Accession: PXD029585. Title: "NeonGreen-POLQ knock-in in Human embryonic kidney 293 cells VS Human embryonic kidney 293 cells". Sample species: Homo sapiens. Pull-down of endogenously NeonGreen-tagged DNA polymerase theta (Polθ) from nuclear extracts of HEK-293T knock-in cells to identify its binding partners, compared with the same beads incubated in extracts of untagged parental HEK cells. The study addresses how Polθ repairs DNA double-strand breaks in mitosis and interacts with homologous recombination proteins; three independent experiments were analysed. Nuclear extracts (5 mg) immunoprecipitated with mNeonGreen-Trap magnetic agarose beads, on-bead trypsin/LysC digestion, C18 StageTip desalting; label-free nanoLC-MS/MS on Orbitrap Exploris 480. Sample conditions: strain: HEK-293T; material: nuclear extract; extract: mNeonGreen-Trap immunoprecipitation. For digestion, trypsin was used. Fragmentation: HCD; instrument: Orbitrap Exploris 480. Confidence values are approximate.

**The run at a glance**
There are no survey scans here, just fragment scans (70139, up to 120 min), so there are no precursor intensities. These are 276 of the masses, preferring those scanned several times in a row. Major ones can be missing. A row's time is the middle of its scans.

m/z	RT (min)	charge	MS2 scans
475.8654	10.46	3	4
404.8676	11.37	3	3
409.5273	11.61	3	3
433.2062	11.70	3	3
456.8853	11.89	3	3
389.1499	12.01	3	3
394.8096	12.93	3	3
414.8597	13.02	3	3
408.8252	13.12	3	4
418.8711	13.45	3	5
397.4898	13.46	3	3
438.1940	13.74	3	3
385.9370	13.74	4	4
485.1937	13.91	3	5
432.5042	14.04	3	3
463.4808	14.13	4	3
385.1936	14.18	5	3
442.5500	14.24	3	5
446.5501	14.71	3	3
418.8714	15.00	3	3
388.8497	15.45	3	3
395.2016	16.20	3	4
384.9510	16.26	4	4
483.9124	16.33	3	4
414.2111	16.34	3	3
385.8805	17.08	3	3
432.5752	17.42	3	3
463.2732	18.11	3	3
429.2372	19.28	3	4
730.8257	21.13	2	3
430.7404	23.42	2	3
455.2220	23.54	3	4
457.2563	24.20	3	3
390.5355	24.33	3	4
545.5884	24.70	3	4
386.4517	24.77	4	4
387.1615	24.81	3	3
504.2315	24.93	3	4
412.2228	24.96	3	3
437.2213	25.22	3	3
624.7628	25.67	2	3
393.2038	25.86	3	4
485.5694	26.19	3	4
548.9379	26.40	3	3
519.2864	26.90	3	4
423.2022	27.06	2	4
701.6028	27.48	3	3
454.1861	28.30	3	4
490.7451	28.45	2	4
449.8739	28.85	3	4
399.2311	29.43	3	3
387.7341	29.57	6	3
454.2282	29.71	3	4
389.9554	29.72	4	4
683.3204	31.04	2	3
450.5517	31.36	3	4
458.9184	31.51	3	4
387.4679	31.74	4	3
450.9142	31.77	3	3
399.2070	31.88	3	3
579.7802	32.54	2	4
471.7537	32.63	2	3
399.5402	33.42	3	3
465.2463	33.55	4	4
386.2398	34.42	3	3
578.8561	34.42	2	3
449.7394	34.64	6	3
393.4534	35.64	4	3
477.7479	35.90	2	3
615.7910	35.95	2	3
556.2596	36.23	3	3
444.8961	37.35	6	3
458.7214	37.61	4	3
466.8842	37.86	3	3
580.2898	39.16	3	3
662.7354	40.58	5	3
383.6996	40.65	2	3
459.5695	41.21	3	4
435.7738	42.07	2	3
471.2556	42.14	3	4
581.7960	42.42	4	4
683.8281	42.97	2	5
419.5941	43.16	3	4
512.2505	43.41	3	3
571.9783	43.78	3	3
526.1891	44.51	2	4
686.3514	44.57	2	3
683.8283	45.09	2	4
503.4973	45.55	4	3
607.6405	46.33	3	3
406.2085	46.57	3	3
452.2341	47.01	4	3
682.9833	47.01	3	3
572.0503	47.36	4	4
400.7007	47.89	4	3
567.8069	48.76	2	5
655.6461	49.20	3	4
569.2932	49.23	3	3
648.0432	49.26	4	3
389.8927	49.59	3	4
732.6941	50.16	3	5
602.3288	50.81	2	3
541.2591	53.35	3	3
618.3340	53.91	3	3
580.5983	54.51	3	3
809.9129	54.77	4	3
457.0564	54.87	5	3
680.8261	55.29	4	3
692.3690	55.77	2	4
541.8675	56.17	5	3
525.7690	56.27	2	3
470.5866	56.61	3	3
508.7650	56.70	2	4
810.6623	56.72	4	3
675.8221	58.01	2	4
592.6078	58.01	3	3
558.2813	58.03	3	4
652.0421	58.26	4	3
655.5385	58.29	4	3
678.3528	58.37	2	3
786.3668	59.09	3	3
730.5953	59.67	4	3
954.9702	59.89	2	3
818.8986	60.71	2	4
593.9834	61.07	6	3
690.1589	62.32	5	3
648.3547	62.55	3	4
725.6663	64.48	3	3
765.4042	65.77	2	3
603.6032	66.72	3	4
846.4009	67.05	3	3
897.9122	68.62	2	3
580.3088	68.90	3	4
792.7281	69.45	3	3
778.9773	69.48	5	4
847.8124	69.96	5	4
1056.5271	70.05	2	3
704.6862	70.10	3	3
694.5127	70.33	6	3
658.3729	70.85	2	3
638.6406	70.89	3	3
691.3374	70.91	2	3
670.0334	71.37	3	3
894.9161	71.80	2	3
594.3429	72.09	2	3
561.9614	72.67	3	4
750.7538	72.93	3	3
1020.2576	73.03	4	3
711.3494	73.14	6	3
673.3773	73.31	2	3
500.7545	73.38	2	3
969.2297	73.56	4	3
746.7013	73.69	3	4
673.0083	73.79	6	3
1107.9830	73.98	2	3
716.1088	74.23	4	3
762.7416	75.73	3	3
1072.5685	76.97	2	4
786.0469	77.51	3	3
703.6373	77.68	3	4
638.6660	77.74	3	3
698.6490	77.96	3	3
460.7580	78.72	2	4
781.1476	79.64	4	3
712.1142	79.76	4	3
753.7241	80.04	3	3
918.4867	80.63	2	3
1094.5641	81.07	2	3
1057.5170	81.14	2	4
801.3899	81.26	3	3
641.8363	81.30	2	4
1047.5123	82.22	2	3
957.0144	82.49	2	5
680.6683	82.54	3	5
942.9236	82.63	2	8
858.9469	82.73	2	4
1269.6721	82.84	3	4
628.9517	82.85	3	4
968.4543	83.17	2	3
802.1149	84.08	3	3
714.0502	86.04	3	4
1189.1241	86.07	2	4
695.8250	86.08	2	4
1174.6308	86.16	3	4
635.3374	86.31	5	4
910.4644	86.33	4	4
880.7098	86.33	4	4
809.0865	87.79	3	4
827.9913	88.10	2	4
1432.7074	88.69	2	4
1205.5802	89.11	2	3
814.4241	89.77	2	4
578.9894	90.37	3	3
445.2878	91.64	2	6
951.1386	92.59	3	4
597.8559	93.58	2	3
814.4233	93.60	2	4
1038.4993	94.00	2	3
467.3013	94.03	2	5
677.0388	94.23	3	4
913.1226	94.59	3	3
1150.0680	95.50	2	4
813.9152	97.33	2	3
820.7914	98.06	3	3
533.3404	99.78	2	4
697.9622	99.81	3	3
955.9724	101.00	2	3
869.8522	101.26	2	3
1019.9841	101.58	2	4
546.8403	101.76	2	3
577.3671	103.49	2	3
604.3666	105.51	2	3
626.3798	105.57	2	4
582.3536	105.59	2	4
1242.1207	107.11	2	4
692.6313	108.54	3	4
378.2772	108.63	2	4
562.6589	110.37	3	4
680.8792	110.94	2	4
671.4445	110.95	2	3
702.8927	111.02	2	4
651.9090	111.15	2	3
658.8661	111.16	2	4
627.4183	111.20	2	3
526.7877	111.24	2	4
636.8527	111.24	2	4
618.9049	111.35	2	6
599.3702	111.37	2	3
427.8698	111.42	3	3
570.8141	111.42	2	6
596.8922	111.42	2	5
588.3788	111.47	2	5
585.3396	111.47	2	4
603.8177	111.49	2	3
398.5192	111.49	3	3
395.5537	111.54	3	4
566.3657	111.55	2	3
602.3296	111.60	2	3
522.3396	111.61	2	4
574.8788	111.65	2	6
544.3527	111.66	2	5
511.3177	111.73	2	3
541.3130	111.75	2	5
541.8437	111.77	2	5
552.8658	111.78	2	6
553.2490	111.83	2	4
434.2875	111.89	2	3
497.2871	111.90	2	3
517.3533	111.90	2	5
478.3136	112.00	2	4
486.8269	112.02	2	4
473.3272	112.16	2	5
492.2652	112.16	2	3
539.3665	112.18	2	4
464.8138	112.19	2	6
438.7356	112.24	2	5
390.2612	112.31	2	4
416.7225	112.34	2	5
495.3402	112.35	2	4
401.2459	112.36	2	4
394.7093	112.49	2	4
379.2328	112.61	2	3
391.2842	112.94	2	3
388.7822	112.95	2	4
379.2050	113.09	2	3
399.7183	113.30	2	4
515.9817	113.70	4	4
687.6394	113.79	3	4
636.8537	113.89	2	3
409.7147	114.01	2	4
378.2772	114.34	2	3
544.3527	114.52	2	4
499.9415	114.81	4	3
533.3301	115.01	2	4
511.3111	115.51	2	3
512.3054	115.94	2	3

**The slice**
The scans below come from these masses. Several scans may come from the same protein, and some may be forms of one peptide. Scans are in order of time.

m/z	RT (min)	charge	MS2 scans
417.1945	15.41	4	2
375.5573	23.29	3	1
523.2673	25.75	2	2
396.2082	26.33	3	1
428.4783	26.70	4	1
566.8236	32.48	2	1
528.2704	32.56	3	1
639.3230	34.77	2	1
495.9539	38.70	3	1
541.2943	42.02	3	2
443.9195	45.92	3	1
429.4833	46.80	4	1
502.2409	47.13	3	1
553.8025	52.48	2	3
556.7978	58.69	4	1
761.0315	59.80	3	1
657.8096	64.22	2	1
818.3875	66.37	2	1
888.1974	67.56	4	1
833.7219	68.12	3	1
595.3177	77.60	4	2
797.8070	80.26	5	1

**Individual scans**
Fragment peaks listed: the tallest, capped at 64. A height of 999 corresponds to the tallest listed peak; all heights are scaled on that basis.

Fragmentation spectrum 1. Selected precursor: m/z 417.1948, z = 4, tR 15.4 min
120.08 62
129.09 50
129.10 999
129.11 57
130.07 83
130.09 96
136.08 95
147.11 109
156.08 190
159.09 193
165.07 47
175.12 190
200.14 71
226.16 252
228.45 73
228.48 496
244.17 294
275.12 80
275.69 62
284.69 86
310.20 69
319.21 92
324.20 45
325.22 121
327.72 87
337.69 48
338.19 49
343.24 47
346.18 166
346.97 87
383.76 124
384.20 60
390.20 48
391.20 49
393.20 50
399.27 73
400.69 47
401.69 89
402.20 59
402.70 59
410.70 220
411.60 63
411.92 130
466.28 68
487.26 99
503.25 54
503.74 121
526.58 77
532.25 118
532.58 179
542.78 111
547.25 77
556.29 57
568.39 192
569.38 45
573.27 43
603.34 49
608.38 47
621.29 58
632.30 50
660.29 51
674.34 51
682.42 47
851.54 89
Fragment assignments:
175.12: y1 +R
391.20: y3 +SE
346.18: y6++ +SGR
410.70: y7++ +E
503.74: y8++ +W
547.25: y9++ +S
532.25: y13+++
573.27: b5
660.29: b6 +S
401.69: y7-H2O++
632.30: a6
129.11: imm(R)
159.09: imm(W)
532.58: y13+++ 13C
Match: ASREESWESGRSER
Posterior probability: 0.99
Protein: Putative RNA-binding protein Luc7-like 1 (LUC7L, Q9NQ29)

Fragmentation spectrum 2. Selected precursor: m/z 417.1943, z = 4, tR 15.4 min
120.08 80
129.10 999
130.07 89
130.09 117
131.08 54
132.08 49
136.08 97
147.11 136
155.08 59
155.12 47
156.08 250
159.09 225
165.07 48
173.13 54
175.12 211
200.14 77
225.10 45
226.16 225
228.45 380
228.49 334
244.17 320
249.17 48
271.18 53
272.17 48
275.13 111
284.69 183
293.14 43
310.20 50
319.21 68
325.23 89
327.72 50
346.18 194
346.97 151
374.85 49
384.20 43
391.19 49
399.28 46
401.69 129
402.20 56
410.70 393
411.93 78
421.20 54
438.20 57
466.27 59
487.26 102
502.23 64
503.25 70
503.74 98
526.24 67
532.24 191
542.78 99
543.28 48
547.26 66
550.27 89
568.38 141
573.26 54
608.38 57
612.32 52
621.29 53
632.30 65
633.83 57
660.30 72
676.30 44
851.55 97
The same precursor as scan 1 and at about the same time. Shared peaks include scan 1's b6, y1, y3, y6++, y7++, y8++, y9++ and y13+++.
Fragment assignments:
175.12: y1 +R
391.19: y3 +SE
346.18: y6++ +SGR
410.70: y7++ +E
503.74: y8++ +W
547.26: y9++ +S
676.30: y11++ +EE
532.24: y13+++ +SR
573.26: b5
660.30: b6 +S
401.69: y7-H2O++
131.08: a2
632.30: a6
502.23: int(SREE)
159.09: imm(W)
Match: ASREESWESGRSER
Posterior probability: 0.99
Protein: Putative RNA-binding protein Luc7-like 1 (LUC7L, Q9NQ29)

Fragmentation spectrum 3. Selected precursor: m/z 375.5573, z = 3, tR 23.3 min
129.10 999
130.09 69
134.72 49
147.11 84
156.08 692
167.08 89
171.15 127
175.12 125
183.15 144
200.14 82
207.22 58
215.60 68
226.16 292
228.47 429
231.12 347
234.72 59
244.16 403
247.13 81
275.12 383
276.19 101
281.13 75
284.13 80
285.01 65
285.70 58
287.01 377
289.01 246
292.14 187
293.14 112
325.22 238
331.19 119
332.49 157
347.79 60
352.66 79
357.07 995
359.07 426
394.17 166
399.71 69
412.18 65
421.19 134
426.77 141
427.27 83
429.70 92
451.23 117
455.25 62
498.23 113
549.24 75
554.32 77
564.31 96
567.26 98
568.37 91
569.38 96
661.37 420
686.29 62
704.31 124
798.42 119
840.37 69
Fragment assignments:
175.12: y1 +R
451.23: y3 +FE
564.31: y4 +I
661.37: y5 +P
331.19: y5++
798.42: y6 +H
399.71: y6++
455.25: y7-NH3++
171.15: a2
Match: VVKHPIFER
Posterior probability: 0.85
Protein: DnaJ homolog subfamily B member 11 (DNAJB11, Q9UBS4)

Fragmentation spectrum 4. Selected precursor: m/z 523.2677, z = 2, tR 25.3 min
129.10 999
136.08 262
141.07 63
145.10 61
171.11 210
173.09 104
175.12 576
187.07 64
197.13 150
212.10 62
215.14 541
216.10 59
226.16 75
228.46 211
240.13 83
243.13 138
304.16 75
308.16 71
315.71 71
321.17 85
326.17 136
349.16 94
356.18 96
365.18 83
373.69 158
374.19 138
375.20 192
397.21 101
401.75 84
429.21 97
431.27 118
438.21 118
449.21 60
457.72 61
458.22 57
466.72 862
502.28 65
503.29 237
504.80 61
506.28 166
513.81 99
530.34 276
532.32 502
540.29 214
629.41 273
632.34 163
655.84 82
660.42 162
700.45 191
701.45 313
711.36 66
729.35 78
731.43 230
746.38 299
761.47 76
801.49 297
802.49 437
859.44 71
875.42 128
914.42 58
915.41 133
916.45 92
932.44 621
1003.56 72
Fragment assignments:
175.12: y1 +R
304.16: y2 +E
375.20: y3 +A
503.29: y4 +K
632.34: y5 +E
746.38: y6 +N
373.69: y6++
875.42: y7 +E
438.21: y7++
932.44: y8 +G
466.72: y8++
171.11: b2 +IG
308.16: y5-NH3++
729.35: y6-NH3
365.18: y6-NH3++
429.21: y7-H2O++
915.41: y8-NH3
457.72: y8-H2O++
458.22: y8-NH3++
Match: IGENEKAER
Posterior probability: 0.99
Protein: Double-stranded RNA-specific adenosine deaminase (ADAR, P55265)

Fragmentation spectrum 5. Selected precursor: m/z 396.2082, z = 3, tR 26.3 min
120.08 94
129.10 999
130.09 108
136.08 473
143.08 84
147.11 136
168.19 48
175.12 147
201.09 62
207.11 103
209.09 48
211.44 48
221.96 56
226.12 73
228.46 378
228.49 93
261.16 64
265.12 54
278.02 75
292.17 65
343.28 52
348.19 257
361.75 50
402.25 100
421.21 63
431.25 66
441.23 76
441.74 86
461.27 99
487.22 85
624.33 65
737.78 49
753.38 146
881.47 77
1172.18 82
Fragment assignments:
147.11: y1 +K
261.16: y2 +N
348.19: y3 +S
461.27: y4 +I
624.33: y5 +Y
753.38: y6 +E
881.47: y7 +K
441.23: y7++
143.08: b2 +AA
129.10: y1-H2O
130.09: y1-NH3
421.21: int(YKE)
136.08: imm(Y)
Match: AAYKEYISNK
Posterior probability: 0.99
Protein: Nucleolar transcription factor 1 (UBTF, P17480)

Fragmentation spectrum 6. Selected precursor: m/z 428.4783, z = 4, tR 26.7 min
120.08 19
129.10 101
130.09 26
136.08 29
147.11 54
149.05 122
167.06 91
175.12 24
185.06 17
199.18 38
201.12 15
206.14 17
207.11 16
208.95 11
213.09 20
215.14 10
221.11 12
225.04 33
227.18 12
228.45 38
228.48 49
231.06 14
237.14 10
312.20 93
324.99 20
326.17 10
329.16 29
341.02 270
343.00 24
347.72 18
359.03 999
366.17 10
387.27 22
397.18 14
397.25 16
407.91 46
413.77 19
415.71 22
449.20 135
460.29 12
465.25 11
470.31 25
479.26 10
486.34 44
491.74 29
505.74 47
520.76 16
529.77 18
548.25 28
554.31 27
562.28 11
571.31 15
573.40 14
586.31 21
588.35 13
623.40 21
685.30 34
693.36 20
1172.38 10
Fragment assignments:
147.11: y1 +K
460.29: y4 +NAK
588.35: y5 +Q
548.25: b4
685.30: b5 +H
449.20: b7++ +PD
505.74: b8++ +L
562.28: b9++ +I
129.10: y1-H2O
130.09: y1-NH3
120.08: imm(F)
Match: FREDHPDLIQNAKK
Posterior probability: 0.90
Protein: Nucleolar transcription factor 1 (UBTF, P17480)

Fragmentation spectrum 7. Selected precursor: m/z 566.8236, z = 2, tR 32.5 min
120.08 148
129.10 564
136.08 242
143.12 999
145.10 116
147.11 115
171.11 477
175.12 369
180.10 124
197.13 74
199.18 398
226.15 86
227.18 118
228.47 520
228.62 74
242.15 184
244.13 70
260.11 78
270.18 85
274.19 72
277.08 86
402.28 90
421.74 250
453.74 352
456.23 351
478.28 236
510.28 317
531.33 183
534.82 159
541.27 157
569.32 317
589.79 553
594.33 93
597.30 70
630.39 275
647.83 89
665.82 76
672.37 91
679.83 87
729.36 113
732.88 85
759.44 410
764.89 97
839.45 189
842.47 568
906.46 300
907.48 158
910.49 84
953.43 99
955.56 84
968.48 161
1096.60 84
Fragment assignments:
175.12: y1 +R
274.19: y2 +V
402.28: y3 +K
531.33: y4 +E
630.39: y5 +V
759.44: y6 +E
906.46: y7 +M(ox)
453.74: y7++
510.28: y8++ +L
227.18: b2 +IL
842.47: y7-CH4SO
421.74: y7-CH4SO++
955.56: y8-CH4SO
478.28: y8-CH4SO++
199.18: a2
534.82: prec-CH4SO++
Match: ILM(ox)EVEKVR
Posterior probability: 0.99
Protein: Putative RNA-binding protein Luc7-like 1 (LUC7L, Q9NQ29)

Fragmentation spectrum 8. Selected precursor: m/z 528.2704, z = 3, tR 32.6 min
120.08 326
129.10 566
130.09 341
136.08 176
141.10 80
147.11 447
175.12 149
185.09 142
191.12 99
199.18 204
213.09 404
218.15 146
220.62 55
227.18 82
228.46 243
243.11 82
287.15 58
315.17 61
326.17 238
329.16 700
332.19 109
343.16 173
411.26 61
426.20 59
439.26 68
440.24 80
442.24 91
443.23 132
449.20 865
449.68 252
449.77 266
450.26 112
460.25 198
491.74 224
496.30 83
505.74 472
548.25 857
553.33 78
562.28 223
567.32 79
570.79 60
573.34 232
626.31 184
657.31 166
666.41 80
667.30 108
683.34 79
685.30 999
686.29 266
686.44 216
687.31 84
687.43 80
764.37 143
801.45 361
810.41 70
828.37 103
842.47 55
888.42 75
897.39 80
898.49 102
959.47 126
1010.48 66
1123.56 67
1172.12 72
Compared with scan 6, the neutral mass is about 128.09 Da lighter. Recurring here: scan 6's b4, b5, b7++, b8++, b9++ and y1. Shifted by that mass: scan 6's y4 to 332.19 (y3 here), y5 to 460.25 (y4 here).
Fragment assignments:
147.11: y1 +K
218.15: y2 +A
332.19: y3 +N
460.25: y4 +Q
573.34: y5 +I
801.45: y7 +DL
898.49: y8 +P
548.25: b4
685.30: b5 +H
343.16: b5++
897.39: b7 +PD
449.20: b7++
1010.48: b8 +L
505.74: b8++
1123.56: b9 +I
562.28: b9++
626.31: b10++ +Q
129.10: y1-H2O
130.09: y1-NH3
315.17: y3-NH3
442.24: y4-H2O
443.23: y4-NH3
287.15: b2-NH3
667.30: b5-H2O
185.09: int(PD-CO)
199.18: int(LI-CO)
213.09: int(PD)
227.18: int(LI)
243.11: int(QN)
326.17: int(PDL)
439.26: int(PDLI)
120.08: imm(F)
Match: FREDHPDLIQNAK
Posterior probability: 0.99
Protein: Nucleolar transcription factor 1 (UBTF, P17480)

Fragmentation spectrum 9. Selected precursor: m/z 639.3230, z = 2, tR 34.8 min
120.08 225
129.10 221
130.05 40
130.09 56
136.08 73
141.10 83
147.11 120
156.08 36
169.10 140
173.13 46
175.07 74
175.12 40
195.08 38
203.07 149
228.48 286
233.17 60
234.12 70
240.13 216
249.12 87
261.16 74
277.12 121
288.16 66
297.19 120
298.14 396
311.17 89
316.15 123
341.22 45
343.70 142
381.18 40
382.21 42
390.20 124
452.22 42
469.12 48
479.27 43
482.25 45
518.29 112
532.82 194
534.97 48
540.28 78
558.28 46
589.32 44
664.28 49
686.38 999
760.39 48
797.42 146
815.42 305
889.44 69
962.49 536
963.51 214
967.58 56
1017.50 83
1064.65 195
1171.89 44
Fragment assignments:
147.11: y1 +K
390.20: y4 +GGE
518.29: y5 +K
589.32: y6 +A
686.38: y7 +P
343.70: y7++
815.42: y8 +E
962.49: y9 +F
203.07: b2 +DS
316.15: b3 +I
129.10: y1-H2O
130.09: y1-NH3
797.42: y8-H2O
298.14: b3-H2O
175.07: a2
288.16: a3
141.10: int(PA-CO)
169.10: int(PA)
233.17: int(IF-CO)
249.12: int(FE-CO)
261.16: int(IF)
277.12: int(FE)
297.19: int(PAK)
540.28: int(PAKGGE)
120.08: imm(F)
Match: DSIFEPAKGGEK
Posterior probability: 0.99
Protein: Double-stranded RNA-specific adenosine deaminase (ADAR, P55265)

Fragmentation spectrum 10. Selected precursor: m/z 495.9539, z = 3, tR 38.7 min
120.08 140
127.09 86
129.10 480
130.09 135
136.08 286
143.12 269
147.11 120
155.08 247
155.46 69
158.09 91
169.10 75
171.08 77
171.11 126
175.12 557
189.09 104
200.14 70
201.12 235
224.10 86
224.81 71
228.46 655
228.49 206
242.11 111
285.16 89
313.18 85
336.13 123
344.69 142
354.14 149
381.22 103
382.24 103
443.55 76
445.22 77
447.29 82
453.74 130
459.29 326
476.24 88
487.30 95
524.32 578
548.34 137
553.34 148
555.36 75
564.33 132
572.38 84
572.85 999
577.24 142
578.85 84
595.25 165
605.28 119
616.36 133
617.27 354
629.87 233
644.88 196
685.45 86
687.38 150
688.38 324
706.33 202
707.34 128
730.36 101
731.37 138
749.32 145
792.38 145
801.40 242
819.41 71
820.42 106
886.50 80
Fragment assignments:
147.11: y1 +K
459.29: y4 +PSK
572.38: y5 +I
685.45: y6 +I
564.33: y10++
617.27: b5
730.36: b6 +I
801.40: b7 +A
129.10: y1-H2O
130.09: y1-NH3
120.08: b2-NH3++
Match: RVCEEIAIIPSKK
Posterior probability: 0.99
Protein: Small ribosomal subunit protein eS17 (RPS17, P08708)

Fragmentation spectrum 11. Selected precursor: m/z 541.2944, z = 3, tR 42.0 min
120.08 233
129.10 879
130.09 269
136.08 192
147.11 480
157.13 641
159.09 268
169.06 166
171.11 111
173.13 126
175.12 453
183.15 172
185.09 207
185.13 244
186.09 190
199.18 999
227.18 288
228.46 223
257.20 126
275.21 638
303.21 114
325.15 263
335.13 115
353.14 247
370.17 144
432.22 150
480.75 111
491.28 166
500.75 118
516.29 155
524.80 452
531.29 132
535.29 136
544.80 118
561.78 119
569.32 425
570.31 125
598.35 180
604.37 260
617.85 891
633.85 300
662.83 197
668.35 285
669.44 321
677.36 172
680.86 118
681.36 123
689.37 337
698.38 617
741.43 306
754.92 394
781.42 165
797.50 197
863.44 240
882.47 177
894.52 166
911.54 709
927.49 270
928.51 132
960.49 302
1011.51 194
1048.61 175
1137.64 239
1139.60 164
Fragment assignments:
147.11: y1 +K
275.21: y2 +K
491.28: y4 +TD
604.37: y5 +L
741.43: y6 +H
927.49: y7 +W
1137.64: y9 +PI
569.32: y9++
617.85: y10++ +P
186.09: b2 +QG
129.10: y1-H2O
130.09: y1-NH3
257.20: y2-H2O
169.06: b2-NH3
370.17: b4-H2O
677.36: b7-H2O
863.44: b8-H2O
500.75: b9-H2O++
535.29: prec-H2O+++
159.09: imm(W)
Match: QGTTPPIWHLTDKK
Posterior probability: 0.99
Protein: Double-stranded RNA-specific adenosine deaminase (ADAR, P55265)

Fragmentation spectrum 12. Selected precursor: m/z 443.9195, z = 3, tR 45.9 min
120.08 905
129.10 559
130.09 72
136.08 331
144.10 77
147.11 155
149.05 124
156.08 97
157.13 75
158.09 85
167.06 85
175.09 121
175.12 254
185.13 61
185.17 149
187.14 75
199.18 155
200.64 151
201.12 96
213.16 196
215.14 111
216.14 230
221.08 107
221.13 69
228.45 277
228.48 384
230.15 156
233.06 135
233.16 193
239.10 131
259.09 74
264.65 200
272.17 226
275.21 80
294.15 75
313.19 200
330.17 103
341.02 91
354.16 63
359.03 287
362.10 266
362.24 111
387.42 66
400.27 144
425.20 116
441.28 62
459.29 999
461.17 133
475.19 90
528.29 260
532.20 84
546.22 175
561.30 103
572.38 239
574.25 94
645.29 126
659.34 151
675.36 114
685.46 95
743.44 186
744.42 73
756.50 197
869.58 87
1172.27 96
Against scan 10, this peptide measures about 156.10 Da lighter. Recurring here: scan 10's y1, y4, y5 and y6. Shifted by that mass: scan 10's b5 to 461.17 (b4 here), b6 to 574.25 (b5 here), b7 to 645.29 (b6 here).
Fragment assignments:
147.11: y1 +K
275.21: y2 +K
362.24: y3 +S
459.29: y4 +P
230.15: y4++
572.38: y5 +I
685.46: y6 +I
756.50: y7 +A
869.58: y8 +I
461.17: b4
574.25: b5 +I
645.29: b6 +A
129.10: y1-H2O
130.09: y1-NH3
441.28: y4-H2O
175.09: a2
313.19: int(PSK)
362.10: int(CEE)
475.19: int(CEEI)
Match: VCEEIAIIPSKK
Posterior probability: 0.99
Protein: Small ribosomal subunit protein eS17 (RPS17, P08708)

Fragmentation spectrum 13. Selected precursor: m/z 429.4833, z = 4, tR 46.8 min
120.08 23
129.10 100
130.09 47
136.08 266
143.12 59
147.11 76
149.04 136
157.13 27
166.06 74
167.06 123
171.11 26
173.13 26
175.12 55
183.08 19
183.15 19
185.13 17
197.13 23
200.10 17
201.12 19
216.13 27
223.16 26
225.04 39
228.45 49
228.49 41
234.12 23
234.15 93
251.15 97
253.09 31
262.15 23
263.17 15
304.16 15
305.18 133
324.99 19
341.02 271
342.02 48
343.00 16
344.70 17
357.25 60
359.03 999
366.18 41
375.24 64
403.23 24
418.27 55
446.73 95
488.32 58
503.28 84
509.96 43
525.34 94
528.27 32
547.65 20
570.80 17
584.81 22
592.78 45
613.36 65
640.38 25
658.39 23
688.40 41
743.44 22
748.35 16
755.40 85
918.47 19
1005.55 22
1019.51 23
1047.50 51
Fragment assignments:
147.11: y1 +K
234.15: y2 +S
305.18: y3 +A
418.27: y4 +I
251.15: b2 +IH
366.18: b3 +D
1005.55: b9
503.28: b9++
584.81: b10++ +Y
129.10: y1-H2O
130.09: y1-NH3
216.13: y2-H2O
201.12: y4-NH3++
223.16: a2
136.08: imm(Y)
Match: IHDLALRADYEIASK
Posterior probability: 0.99
Protein: Putative RNA-binding protein Luc7-like 1 (LUC7L, Q9NQ29)

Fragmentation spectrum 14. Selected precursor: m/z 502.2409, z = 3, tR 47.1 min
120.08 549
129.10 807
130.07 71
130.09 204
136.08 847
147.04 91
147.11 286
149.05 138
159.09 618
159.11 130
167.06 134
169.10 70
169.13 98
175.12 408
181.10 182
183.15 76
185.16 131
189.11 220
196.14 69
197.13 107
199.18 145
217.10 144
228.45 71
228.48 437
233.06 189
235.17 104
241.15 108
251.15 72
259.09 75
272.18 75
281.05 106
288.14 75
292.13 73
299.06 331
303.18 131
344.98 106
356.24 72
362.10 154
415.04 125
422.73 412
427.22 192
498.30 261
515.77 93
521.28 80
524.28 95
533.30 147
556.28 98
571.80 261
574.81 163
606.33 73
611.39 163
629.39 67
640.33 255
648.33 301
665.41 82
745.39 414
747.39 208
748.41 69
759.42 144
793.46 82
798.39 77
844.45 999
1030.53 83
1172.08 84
Fragment assignments:
175.12: y1 +R
533.30: y4 +ETK
648.33: y5 +D
747.39: y6 +V
844.45: y7 +P
422.73: y7++
1030.53: y8 +W
515.77: y8++
217.10: b2 +LC
189.11: a2
362.10: int(CEE)
159.09: imm(W)
Match: LCEEWPVDETKR
Posterior probability: 0.99
Protein: Ubiquinol-cytochrome c reductase complex assembly factor 2 (UQCC2, Q9BRT2)

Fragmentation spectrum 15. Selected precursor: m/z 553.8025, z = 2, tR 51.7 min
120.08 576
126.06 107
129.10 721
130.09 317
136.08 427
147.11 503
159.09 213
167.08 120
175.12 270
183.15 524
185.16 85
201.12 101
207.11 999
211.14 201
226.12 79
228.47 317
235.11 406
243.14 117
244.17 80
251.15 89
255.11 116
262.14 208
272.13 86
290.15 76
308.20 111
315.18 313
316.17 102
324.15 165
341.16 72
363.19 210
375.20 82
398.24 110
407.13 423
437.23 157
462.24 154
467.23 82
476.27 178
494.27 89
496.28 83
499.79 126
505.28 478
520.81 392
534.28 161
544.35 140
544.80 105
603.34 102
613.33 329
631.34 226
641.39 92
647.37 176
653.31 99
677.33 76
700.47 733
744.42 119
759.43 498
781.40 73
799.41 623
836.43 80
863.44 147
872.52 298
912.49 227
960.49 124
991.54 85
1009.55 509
Fragment assignments:
147.11: y1 +K
262.14: y2 +D
363.19: y3 +T
476.27: y4 +L
613.33: y5 +H
799.41: y6 +W
912.49: y7 +I
1009.55: y8 +P
505.28: y8++
308.20: b3 +PPI
494.27: b4 +W
631.34: b5 +H
316.17: b5++
744.42: b6 +L
960.49: b8 +TD
129.10: y1-H2O
130.09: y1-NH3
781.40: y6-H2O
991.54: y8-H2O
496.28: y8-H2O++
603.34: a5
544.80: prec-H2O++
437.23: int(IWH)
467.23: int(HLTD)
534.28: int(PIWH)
647.37: int(PIWHL)
159.09: imm(W)
Match: PPIWHLTDK
Posterior probability: 0.99
Protein: Double-stranded RNA-specific adenosine deaminase (ADAR, P55265)

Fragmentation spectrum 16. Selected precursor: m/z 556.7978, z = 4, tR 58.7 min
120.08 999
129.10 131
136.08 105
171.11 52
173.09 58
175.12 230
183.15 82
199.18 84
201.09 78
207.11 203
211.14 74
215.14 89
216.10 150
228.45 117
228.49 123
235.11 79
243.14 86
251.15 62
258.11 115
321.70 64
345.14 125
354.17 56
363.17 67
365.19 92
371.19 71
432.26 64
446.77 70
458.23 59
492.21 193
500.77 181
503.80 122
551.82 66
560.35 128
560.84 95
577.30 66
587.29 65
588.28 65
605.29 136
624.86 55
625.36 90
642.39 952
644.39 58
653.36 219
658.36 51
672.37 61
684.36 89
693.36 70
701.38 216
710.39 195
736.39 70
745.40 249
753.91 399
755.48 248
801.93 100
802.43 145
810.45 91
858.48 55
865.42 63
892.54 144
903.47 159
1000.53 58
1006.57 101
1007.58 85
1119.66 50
Fragment assignments:
175.12: y1 +R
432.26: y3 +KE
642.39: y5 +PL
321.70: y5++
755.48: y6 +L
892.54: y7 +H
446.77: y7++
1006.57: y8 +N
503.80: y8++
1119.66: y9 +L
624.86: y10++ +E
653.36: y11++ +G
710.39: y12++ +N
753.91: y13++ +S
810.45: y14++ +L
235.11: b2 +FS
363.17: b3 +Q
492.21: b4 +E
605.29: b5 +L
625.36: y5-NH3
551.82: y9-NH3++
701.38: y12-H2O++
745.40: y13-NH3++
801.93: y14-NH3++
858.48: y15-NH3++
587.29: b5-H2O
207.11: a2
577.30: a5
183.15: int(LP-CO)
211.14: int(LP)
215.14: int(EL-CO)
216.10: int(SQ)
243.14: int(EL)
251.15: int(HL)
258.11: int(QE)
345.14: int(SQE)
365.19: int(LNH)
371.19: int(QEL)
458.23: int(SQEL)
120.08: imm(F)
802.43: y14-NH3++ 13C
Match: FSQELLSNGELNHLPLKER
Posterior probability: 0.99
Protein: Nucleolar transcription factor 1 (UBTF, P17480)

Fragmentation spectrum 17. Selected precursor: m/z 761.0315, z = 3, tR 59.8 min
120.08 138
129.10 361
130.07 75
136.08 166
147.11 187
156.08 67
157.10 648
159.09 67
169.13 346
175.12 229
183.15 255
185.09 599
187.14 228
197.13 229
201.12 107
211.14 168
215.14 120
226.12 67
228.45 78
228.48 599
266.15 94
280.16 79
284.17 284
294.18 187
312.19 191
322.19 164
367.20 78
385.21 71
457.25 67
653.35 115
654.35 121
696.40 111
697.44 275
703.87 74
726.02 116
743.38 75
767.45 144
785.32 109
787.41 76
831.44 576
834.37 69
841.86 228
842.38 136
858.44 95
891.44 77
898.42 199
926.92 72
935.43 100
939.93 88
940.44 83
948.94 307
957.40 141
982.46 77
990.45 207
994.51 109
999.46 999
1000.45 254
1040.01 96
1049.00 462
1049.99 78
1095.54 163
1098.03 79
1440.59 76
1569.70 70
Fragment assignments:
175.12: y1 +R
322.19: y2 +F
226.12: y3++ +E
898.42: y15++
948.94: y16++ +T
999.46: y17++ +T
1049.00: y18++ +V
185.09: b2 +SP
284.17: b3 +V
385.21: b4 +T
939.93: y16-H2O++
990.45: y17-H2O++
1040.01: y18-H2O++
266.15: b3-H2O
367.20: b4-H2O
157.10: a2
169.13: int(PV-CO)
187.14: int(TL-CO)
197.13: int(PV)
201.12: int(VT)
215.14: int(TL)
120.08: imm(F)
Match: SPVTTLLECM(ox)HKLGNSCEFR
Posterior probability: 0.90
Protein: Double-stranded RNA-specific adenosine deaminase (ADAR, P55265)

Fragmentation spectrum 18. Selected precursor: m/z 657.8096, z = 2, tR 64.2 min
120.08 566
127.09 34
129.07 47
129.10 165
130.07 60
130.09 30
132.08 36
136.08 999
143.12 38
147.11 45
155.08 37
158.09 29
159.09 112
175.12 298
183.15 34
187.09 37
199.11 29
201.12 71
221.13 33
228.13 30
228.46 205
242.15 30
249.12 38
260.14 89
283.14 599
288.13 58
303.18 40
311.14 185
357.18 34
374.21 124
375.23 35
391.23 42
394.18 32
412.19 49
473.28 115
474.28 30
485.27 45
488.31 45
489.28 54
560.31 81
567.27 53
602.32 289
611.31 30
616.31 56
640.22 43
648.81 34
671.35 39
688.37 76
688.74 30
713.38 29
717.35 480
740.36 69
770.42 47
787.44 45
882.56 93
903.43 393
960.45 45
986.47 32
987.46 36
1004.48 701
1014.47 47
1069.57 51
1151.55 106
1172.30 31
Fragment assignments:
175.12: y1 +R
303.18: y2 +Q
374.21: y3 +A
473.28: y4 +V
602.32: y5 +E
717.35: y6 +D
903.43: y7 +W
1004.48: y8 +T
1151.55: y9 +F
311.14: b2 +YF
412.19: b3 +T
158.09: y1-NH3
357.18: y3-NH3
986.47: y8-H2O
567.27: y9-H2O++
394.18: b3-H2O
283.14: a2
221.13: int(FT-CO)
249.12: int(FT)
260.14: int(TW-CO)
288.13: int(TW)
120.08: imm(F)
136.08: imm(Y)
159.09: imm(W)
987.46: y8-H2O 13C
Match: YFTWDEVAQR
Posterior probability: 0.99
Protein: Acyl-CoA (8-3)-desaturase (FADS1, O60427)

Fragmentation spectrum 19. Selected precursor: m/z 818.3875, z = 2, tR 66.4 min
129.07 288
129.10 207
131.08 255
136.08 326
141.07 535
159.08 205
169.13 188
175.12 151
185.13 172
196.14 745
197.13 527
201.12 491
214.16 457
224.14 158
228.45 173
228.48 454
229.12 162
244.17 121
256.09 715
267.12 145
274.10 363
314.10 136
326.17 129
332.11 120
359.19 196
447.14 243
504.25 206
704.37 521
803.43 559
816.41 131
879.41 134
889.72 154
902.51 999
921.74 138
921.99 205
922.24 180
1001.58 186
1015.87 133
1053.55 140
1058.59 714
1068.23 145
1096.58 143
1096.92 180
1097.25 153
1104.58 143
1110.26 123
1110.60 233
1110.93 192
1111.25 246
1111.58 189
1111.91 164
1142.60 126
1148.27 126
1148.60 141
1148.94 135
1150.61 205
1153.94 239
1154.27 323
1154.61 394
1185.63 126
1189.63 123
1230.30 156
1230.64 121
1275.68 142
Fragment assignments:
175.12: y1 +R
504.25: y5
704.37: y7 +SL
803.43: y8 +V
902.51: y9 +V
1001.58: y10 +V
1058.59: y11 +G
1189.63: y12 +M
332.11: b3 +DSE
447.14: b4 +D
314.10: b3-H2O
359.19: int(SLGT)
Match: DSEDMGVVVSLGTGNR
Posterior probability: 0.99
Protein: Double-stranded RNA-specific adenosine deaminase (ADAR, P55265)

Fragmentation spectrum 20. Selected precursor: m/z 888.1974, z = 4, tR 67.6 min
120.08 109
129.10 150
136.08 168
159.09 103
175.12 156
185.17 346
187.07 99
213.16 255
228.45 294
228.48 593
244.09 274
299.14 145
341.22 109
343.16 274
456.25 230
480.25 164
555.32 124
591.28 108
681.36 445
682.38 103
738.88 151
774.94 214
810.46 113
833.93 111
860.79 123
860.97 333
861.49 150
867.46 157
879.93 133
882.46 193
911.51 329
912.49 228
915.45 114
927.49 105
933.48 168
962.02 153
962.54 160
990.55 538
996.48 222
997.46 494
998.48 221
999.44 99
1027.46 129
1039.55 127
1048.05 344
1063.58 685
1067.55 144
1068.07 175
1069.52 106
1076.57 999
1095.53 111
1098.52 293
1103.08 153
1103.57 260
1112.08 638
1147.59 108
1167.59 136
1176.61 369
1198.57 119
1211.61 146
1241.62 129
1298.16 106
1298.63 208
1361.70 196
Fragment assignments:
480.25: y4
774.94: y14++
810.46: y15++ +A
860.97: y16++ +T
911.51: y17++ +T
962.02: y18++ +T
990.55: y19++ +G
1048.05: y20++ +D
1076.57: y21++ +G
1112.08: y22++ +A
1176.61: y23++ +E
1298.16: y25++ +NE
213.16: b2 +LV
341.22: b3 +Q
456.25: b4 +D
555.32: b5 +V
1069.52: b10
1198.57: b11 +E
129.10: y1-H2O
591.28: y5-H2O
1039.55: y20-NH3++
1067.55: y21-H2O++
1103.08: y22-H2O++
1103.57: y22-NH3++
1167.59: y23-H2O++
185.17: a2
187.07: int(EG)
244.09: int(QD)
343.16: int(VQD)
120.08: imm(F)
Match: LVQDVANNTNEEAGDGTTTATVLARSIAKEGFEK
Posterior probability: 0.99
Protein: 60 kDa heat shock protein, mitochondrial (HSPD1, P10809)

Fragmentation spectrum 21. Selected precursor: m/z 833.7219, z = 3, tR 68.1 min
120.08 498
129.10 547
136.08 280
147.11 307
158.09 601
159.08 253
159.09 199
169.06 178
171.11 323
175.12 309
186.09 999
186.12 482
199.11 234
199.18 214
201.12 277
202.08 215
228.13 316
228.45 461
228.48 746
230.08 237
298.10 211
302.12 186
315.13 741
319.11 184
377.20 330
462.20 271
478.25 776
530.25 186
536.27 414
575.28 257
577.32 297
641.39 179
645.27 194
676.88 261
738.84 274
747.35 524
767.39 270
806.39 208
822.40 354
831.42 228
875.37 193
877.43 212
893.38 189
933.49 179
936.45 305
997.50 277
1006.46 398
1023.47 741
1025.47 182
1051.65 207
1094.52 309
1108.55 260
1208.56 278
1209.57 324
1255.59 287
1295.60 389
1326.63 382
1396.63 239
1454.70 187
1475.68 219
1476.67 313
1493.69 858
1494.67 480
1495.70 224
Fragment assignments:
147.11: y1 +K
377.20: y3 +TE
478.25: y4 +T
577.32: y5 +V
822.40: y7 +NM
936.45: y8 +N
1023.47: y9 +S
1094.52: y10 +A
1208.56: y11 +N
1295.60: y12 +S
1396.63: y13 +T
1493.69: y14 +P
747.35: y14++
186.09: b2 +NA
315.13: b3 +E
462.20: b4 +F
575.28: b5 +L
893.38: b8 +TCN
1006.46: b9 +I
1476.67: b14
129.10: y1-H2O
1475.68: y14-H2O
738.84: y14-NH3++
169.06: b2-NH3
298.10: b3-NH3
875.37: b8-H2O
158.09: a2
159.08: int(AS)
171.11: int(PT-CO)
199.11: int(PT)
201.12: int(VT)
202.08: int(SN)
228.13: int(NI)
319.11: int(TCN)
120.08: imm(F)
Match: NAEFLTCNIPTSNASNNMVTTEK
Posterior probability: 0.99
Protein: Double-stranded RNA-specific adenosine deaminase (ADAR, P55265)

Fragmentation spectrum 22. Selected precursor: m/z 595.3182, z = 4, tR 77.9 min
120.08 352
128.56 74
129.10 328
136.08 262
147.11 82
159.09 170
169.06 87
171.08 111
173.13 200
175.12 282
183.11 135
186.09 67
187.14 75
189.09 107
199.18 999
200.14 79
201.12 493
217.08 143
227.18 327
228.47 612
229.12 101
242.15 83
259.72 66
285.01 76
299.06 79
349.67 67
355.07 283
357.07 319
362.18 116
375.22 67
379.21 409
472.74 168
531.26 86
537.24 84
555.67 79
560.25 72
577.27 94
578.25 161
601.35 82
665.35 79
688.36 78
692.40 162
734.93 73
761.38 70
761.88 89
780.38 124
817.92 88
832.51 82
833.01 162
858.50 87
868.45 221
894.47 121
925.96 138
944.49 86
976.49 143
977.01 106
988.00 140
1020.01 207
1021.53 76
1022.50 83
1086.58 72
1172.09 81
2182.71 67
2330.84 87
Fragment assignments:
147.11: y1 +K
537.24: y4 +GM(ox)W
665.35: y5 +K
780.38: y6 +D
1022.50: y8 +EI
761.38: y12++
817.92: y13++ +L
868.45: y14++ +T
925.96: y15++ +D
976.49: y16++ +T
1020.01: y17++ +S
227.18: b2 +LI
129.10: y1-H2O
601.35: y5-CH4SO
688.36: y11-NH3++
944.49: y16-CH4SO++
988.00: y17-CH4SO++
199.18: a2
159.09: imm(W)
761.88: y12++ 13C
Match: LILSTDTLEELKEIDKGM(ox)WK
Posterior probability: 0.99
Protein: Ubiquinol-cytochrome c reductase complex assembly factor 2 (UQCC2, Q9BRT2)

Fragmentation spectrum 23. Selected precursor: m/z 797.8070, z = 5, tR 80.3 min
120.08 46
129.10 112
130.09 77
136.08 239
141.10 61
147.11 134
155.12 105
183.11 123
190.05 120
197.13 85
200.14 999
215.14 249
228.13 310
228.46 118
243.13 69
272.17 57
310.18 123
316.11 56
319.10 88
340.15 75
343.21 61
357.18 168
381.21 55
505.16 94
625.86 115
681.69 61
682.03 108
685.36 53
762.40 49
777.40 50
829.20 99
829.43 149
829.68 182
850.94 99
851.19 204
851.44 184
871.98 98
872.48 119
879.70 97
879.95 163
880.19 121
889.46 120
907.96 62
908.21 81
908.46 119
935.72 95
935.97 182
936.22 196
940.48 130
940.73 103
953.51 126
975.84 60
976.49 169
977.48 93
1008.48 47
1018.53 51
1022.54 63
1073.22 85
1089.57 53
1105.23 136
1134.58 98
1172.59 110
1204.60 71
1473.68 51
Fragment assignments:
147.11: y1 +K
310.18: y2 +Y
381.21: y3 +A
625.86: y11++
871.98: y15++
953.51: y16++ +Y
681.69: y17+++ +H
762.40: y19+++ +EL
1018.53: y26+++
1105.23: y28+++ +PY
1172.59: y30+++ +DS
228.13: b2 +NI
357.18: b3 +E
129.10: y1-H2O
130.09: y1-NH3
1134.58: y19-NH3++
340.15: b3-NH3
200.14: a2
120.08: imm(F)
136.08: imm(Y)
682.03: y17+++ 13C
872.48: y15++ 13C
Match: NIEIDSPYEISRAPDELHYTYLDTFGRPVIVAYK
Posterior probability: 0.90
Protein: Dolichyl-diphosphooligosaccharide--protein glycosyltransferase subunit 1 (RPN1, P04843)

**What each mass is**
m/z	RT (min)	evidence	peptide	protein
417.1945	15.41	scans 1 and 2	ASREESWESGRSER	LUC7L
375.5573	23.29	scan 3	VVKHPIFER	DNAJB11
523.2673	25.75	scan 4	IGENEKAER	ADAR
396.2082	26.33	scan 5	AAYKEYISNK	UBTF
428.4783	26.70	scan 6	FREDHPDLIQNAKK	UBTF
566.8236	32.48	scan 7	ILM(ox)EVEKVR	LUC7L
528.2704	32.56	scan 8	FREDHPDLIQNAK	UBTF
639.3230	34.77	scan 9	DSIFEPAKGGEK	ADAR
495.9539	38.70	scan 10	RVCEEIAIIPSKK	RPS17
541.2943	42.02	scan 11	QGTTPPIWHLTDKK	ADAR
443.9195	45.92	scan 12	VCEEIAIIPSKK	RPS17
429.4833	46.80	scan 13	IHDLALRADYEIASK	LUC7L
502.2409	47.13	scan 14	LCEEWPVDETKR	UQCC2
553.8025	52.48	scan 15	PPIWHLTDK	ADAR
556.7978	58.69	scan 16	FSQELLSNGELNHLPLKER	UBTF
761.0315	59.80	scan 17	SPVTTLLECM(ox)HKLGNSCEFR	ADAR
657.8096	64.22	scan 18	YFTWDEVAQR	FADS1
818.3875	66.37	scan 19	DSEDMGVVVSLGTGNR	ADAR
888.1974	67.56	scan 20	LVQDVANNTNEEAGDGTTTATVLARSIAKEGFEK	HSPD1
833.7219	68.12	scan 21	NAEFLTCNIPTSNASNNMVTTEK	ADAR
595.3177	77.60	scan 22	LILSTDTLEELKEIDKGM(ox)WK	UQCC2
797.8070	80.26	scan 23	NIEIDSPYEISRAPDELHYTYLDTFGRPVIVAYK	RPN1

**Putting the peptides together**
- Scans 1, 2, 7 and 13: 3 peptides of Putative RNA-binding protein Luc7-like 1 (LUC7L, Q9NQ29). These scans cover residues 62-76, 155-163 and 331-344 of its 371 residues.
- Scans 4, 9, 11, 15, 17, 19 and 21: 7 peptides of Double-stranded RNA-specific adenosine deaminase (ADAR, P55265). These scans cover residues 346-359, 386-408, 614-633, 793-801, 877-892 and 937-948 of its 1226 residues.
- Scans 5, 6, 8 and 16: 4 peptides of Nucleolar transcription factor 1 (UBTF, P17480). These scans cover residues 179-192, 578-596 and 643-652 of its 764 residues.
- Scans 10 and 12: 2 peptides of Small ribosomal subunit protein eS17 (RPS17, P08708). These scans cover residues 33-45 of its 135 residues.
- Scans 14 and 22: 2 peptides of Ubiquinol-cytochrome c reductase complex assembly factor 2 (UQCC2, Q9BRT2). These scans cover residues 12-23 and 90-109 of its 126 residues.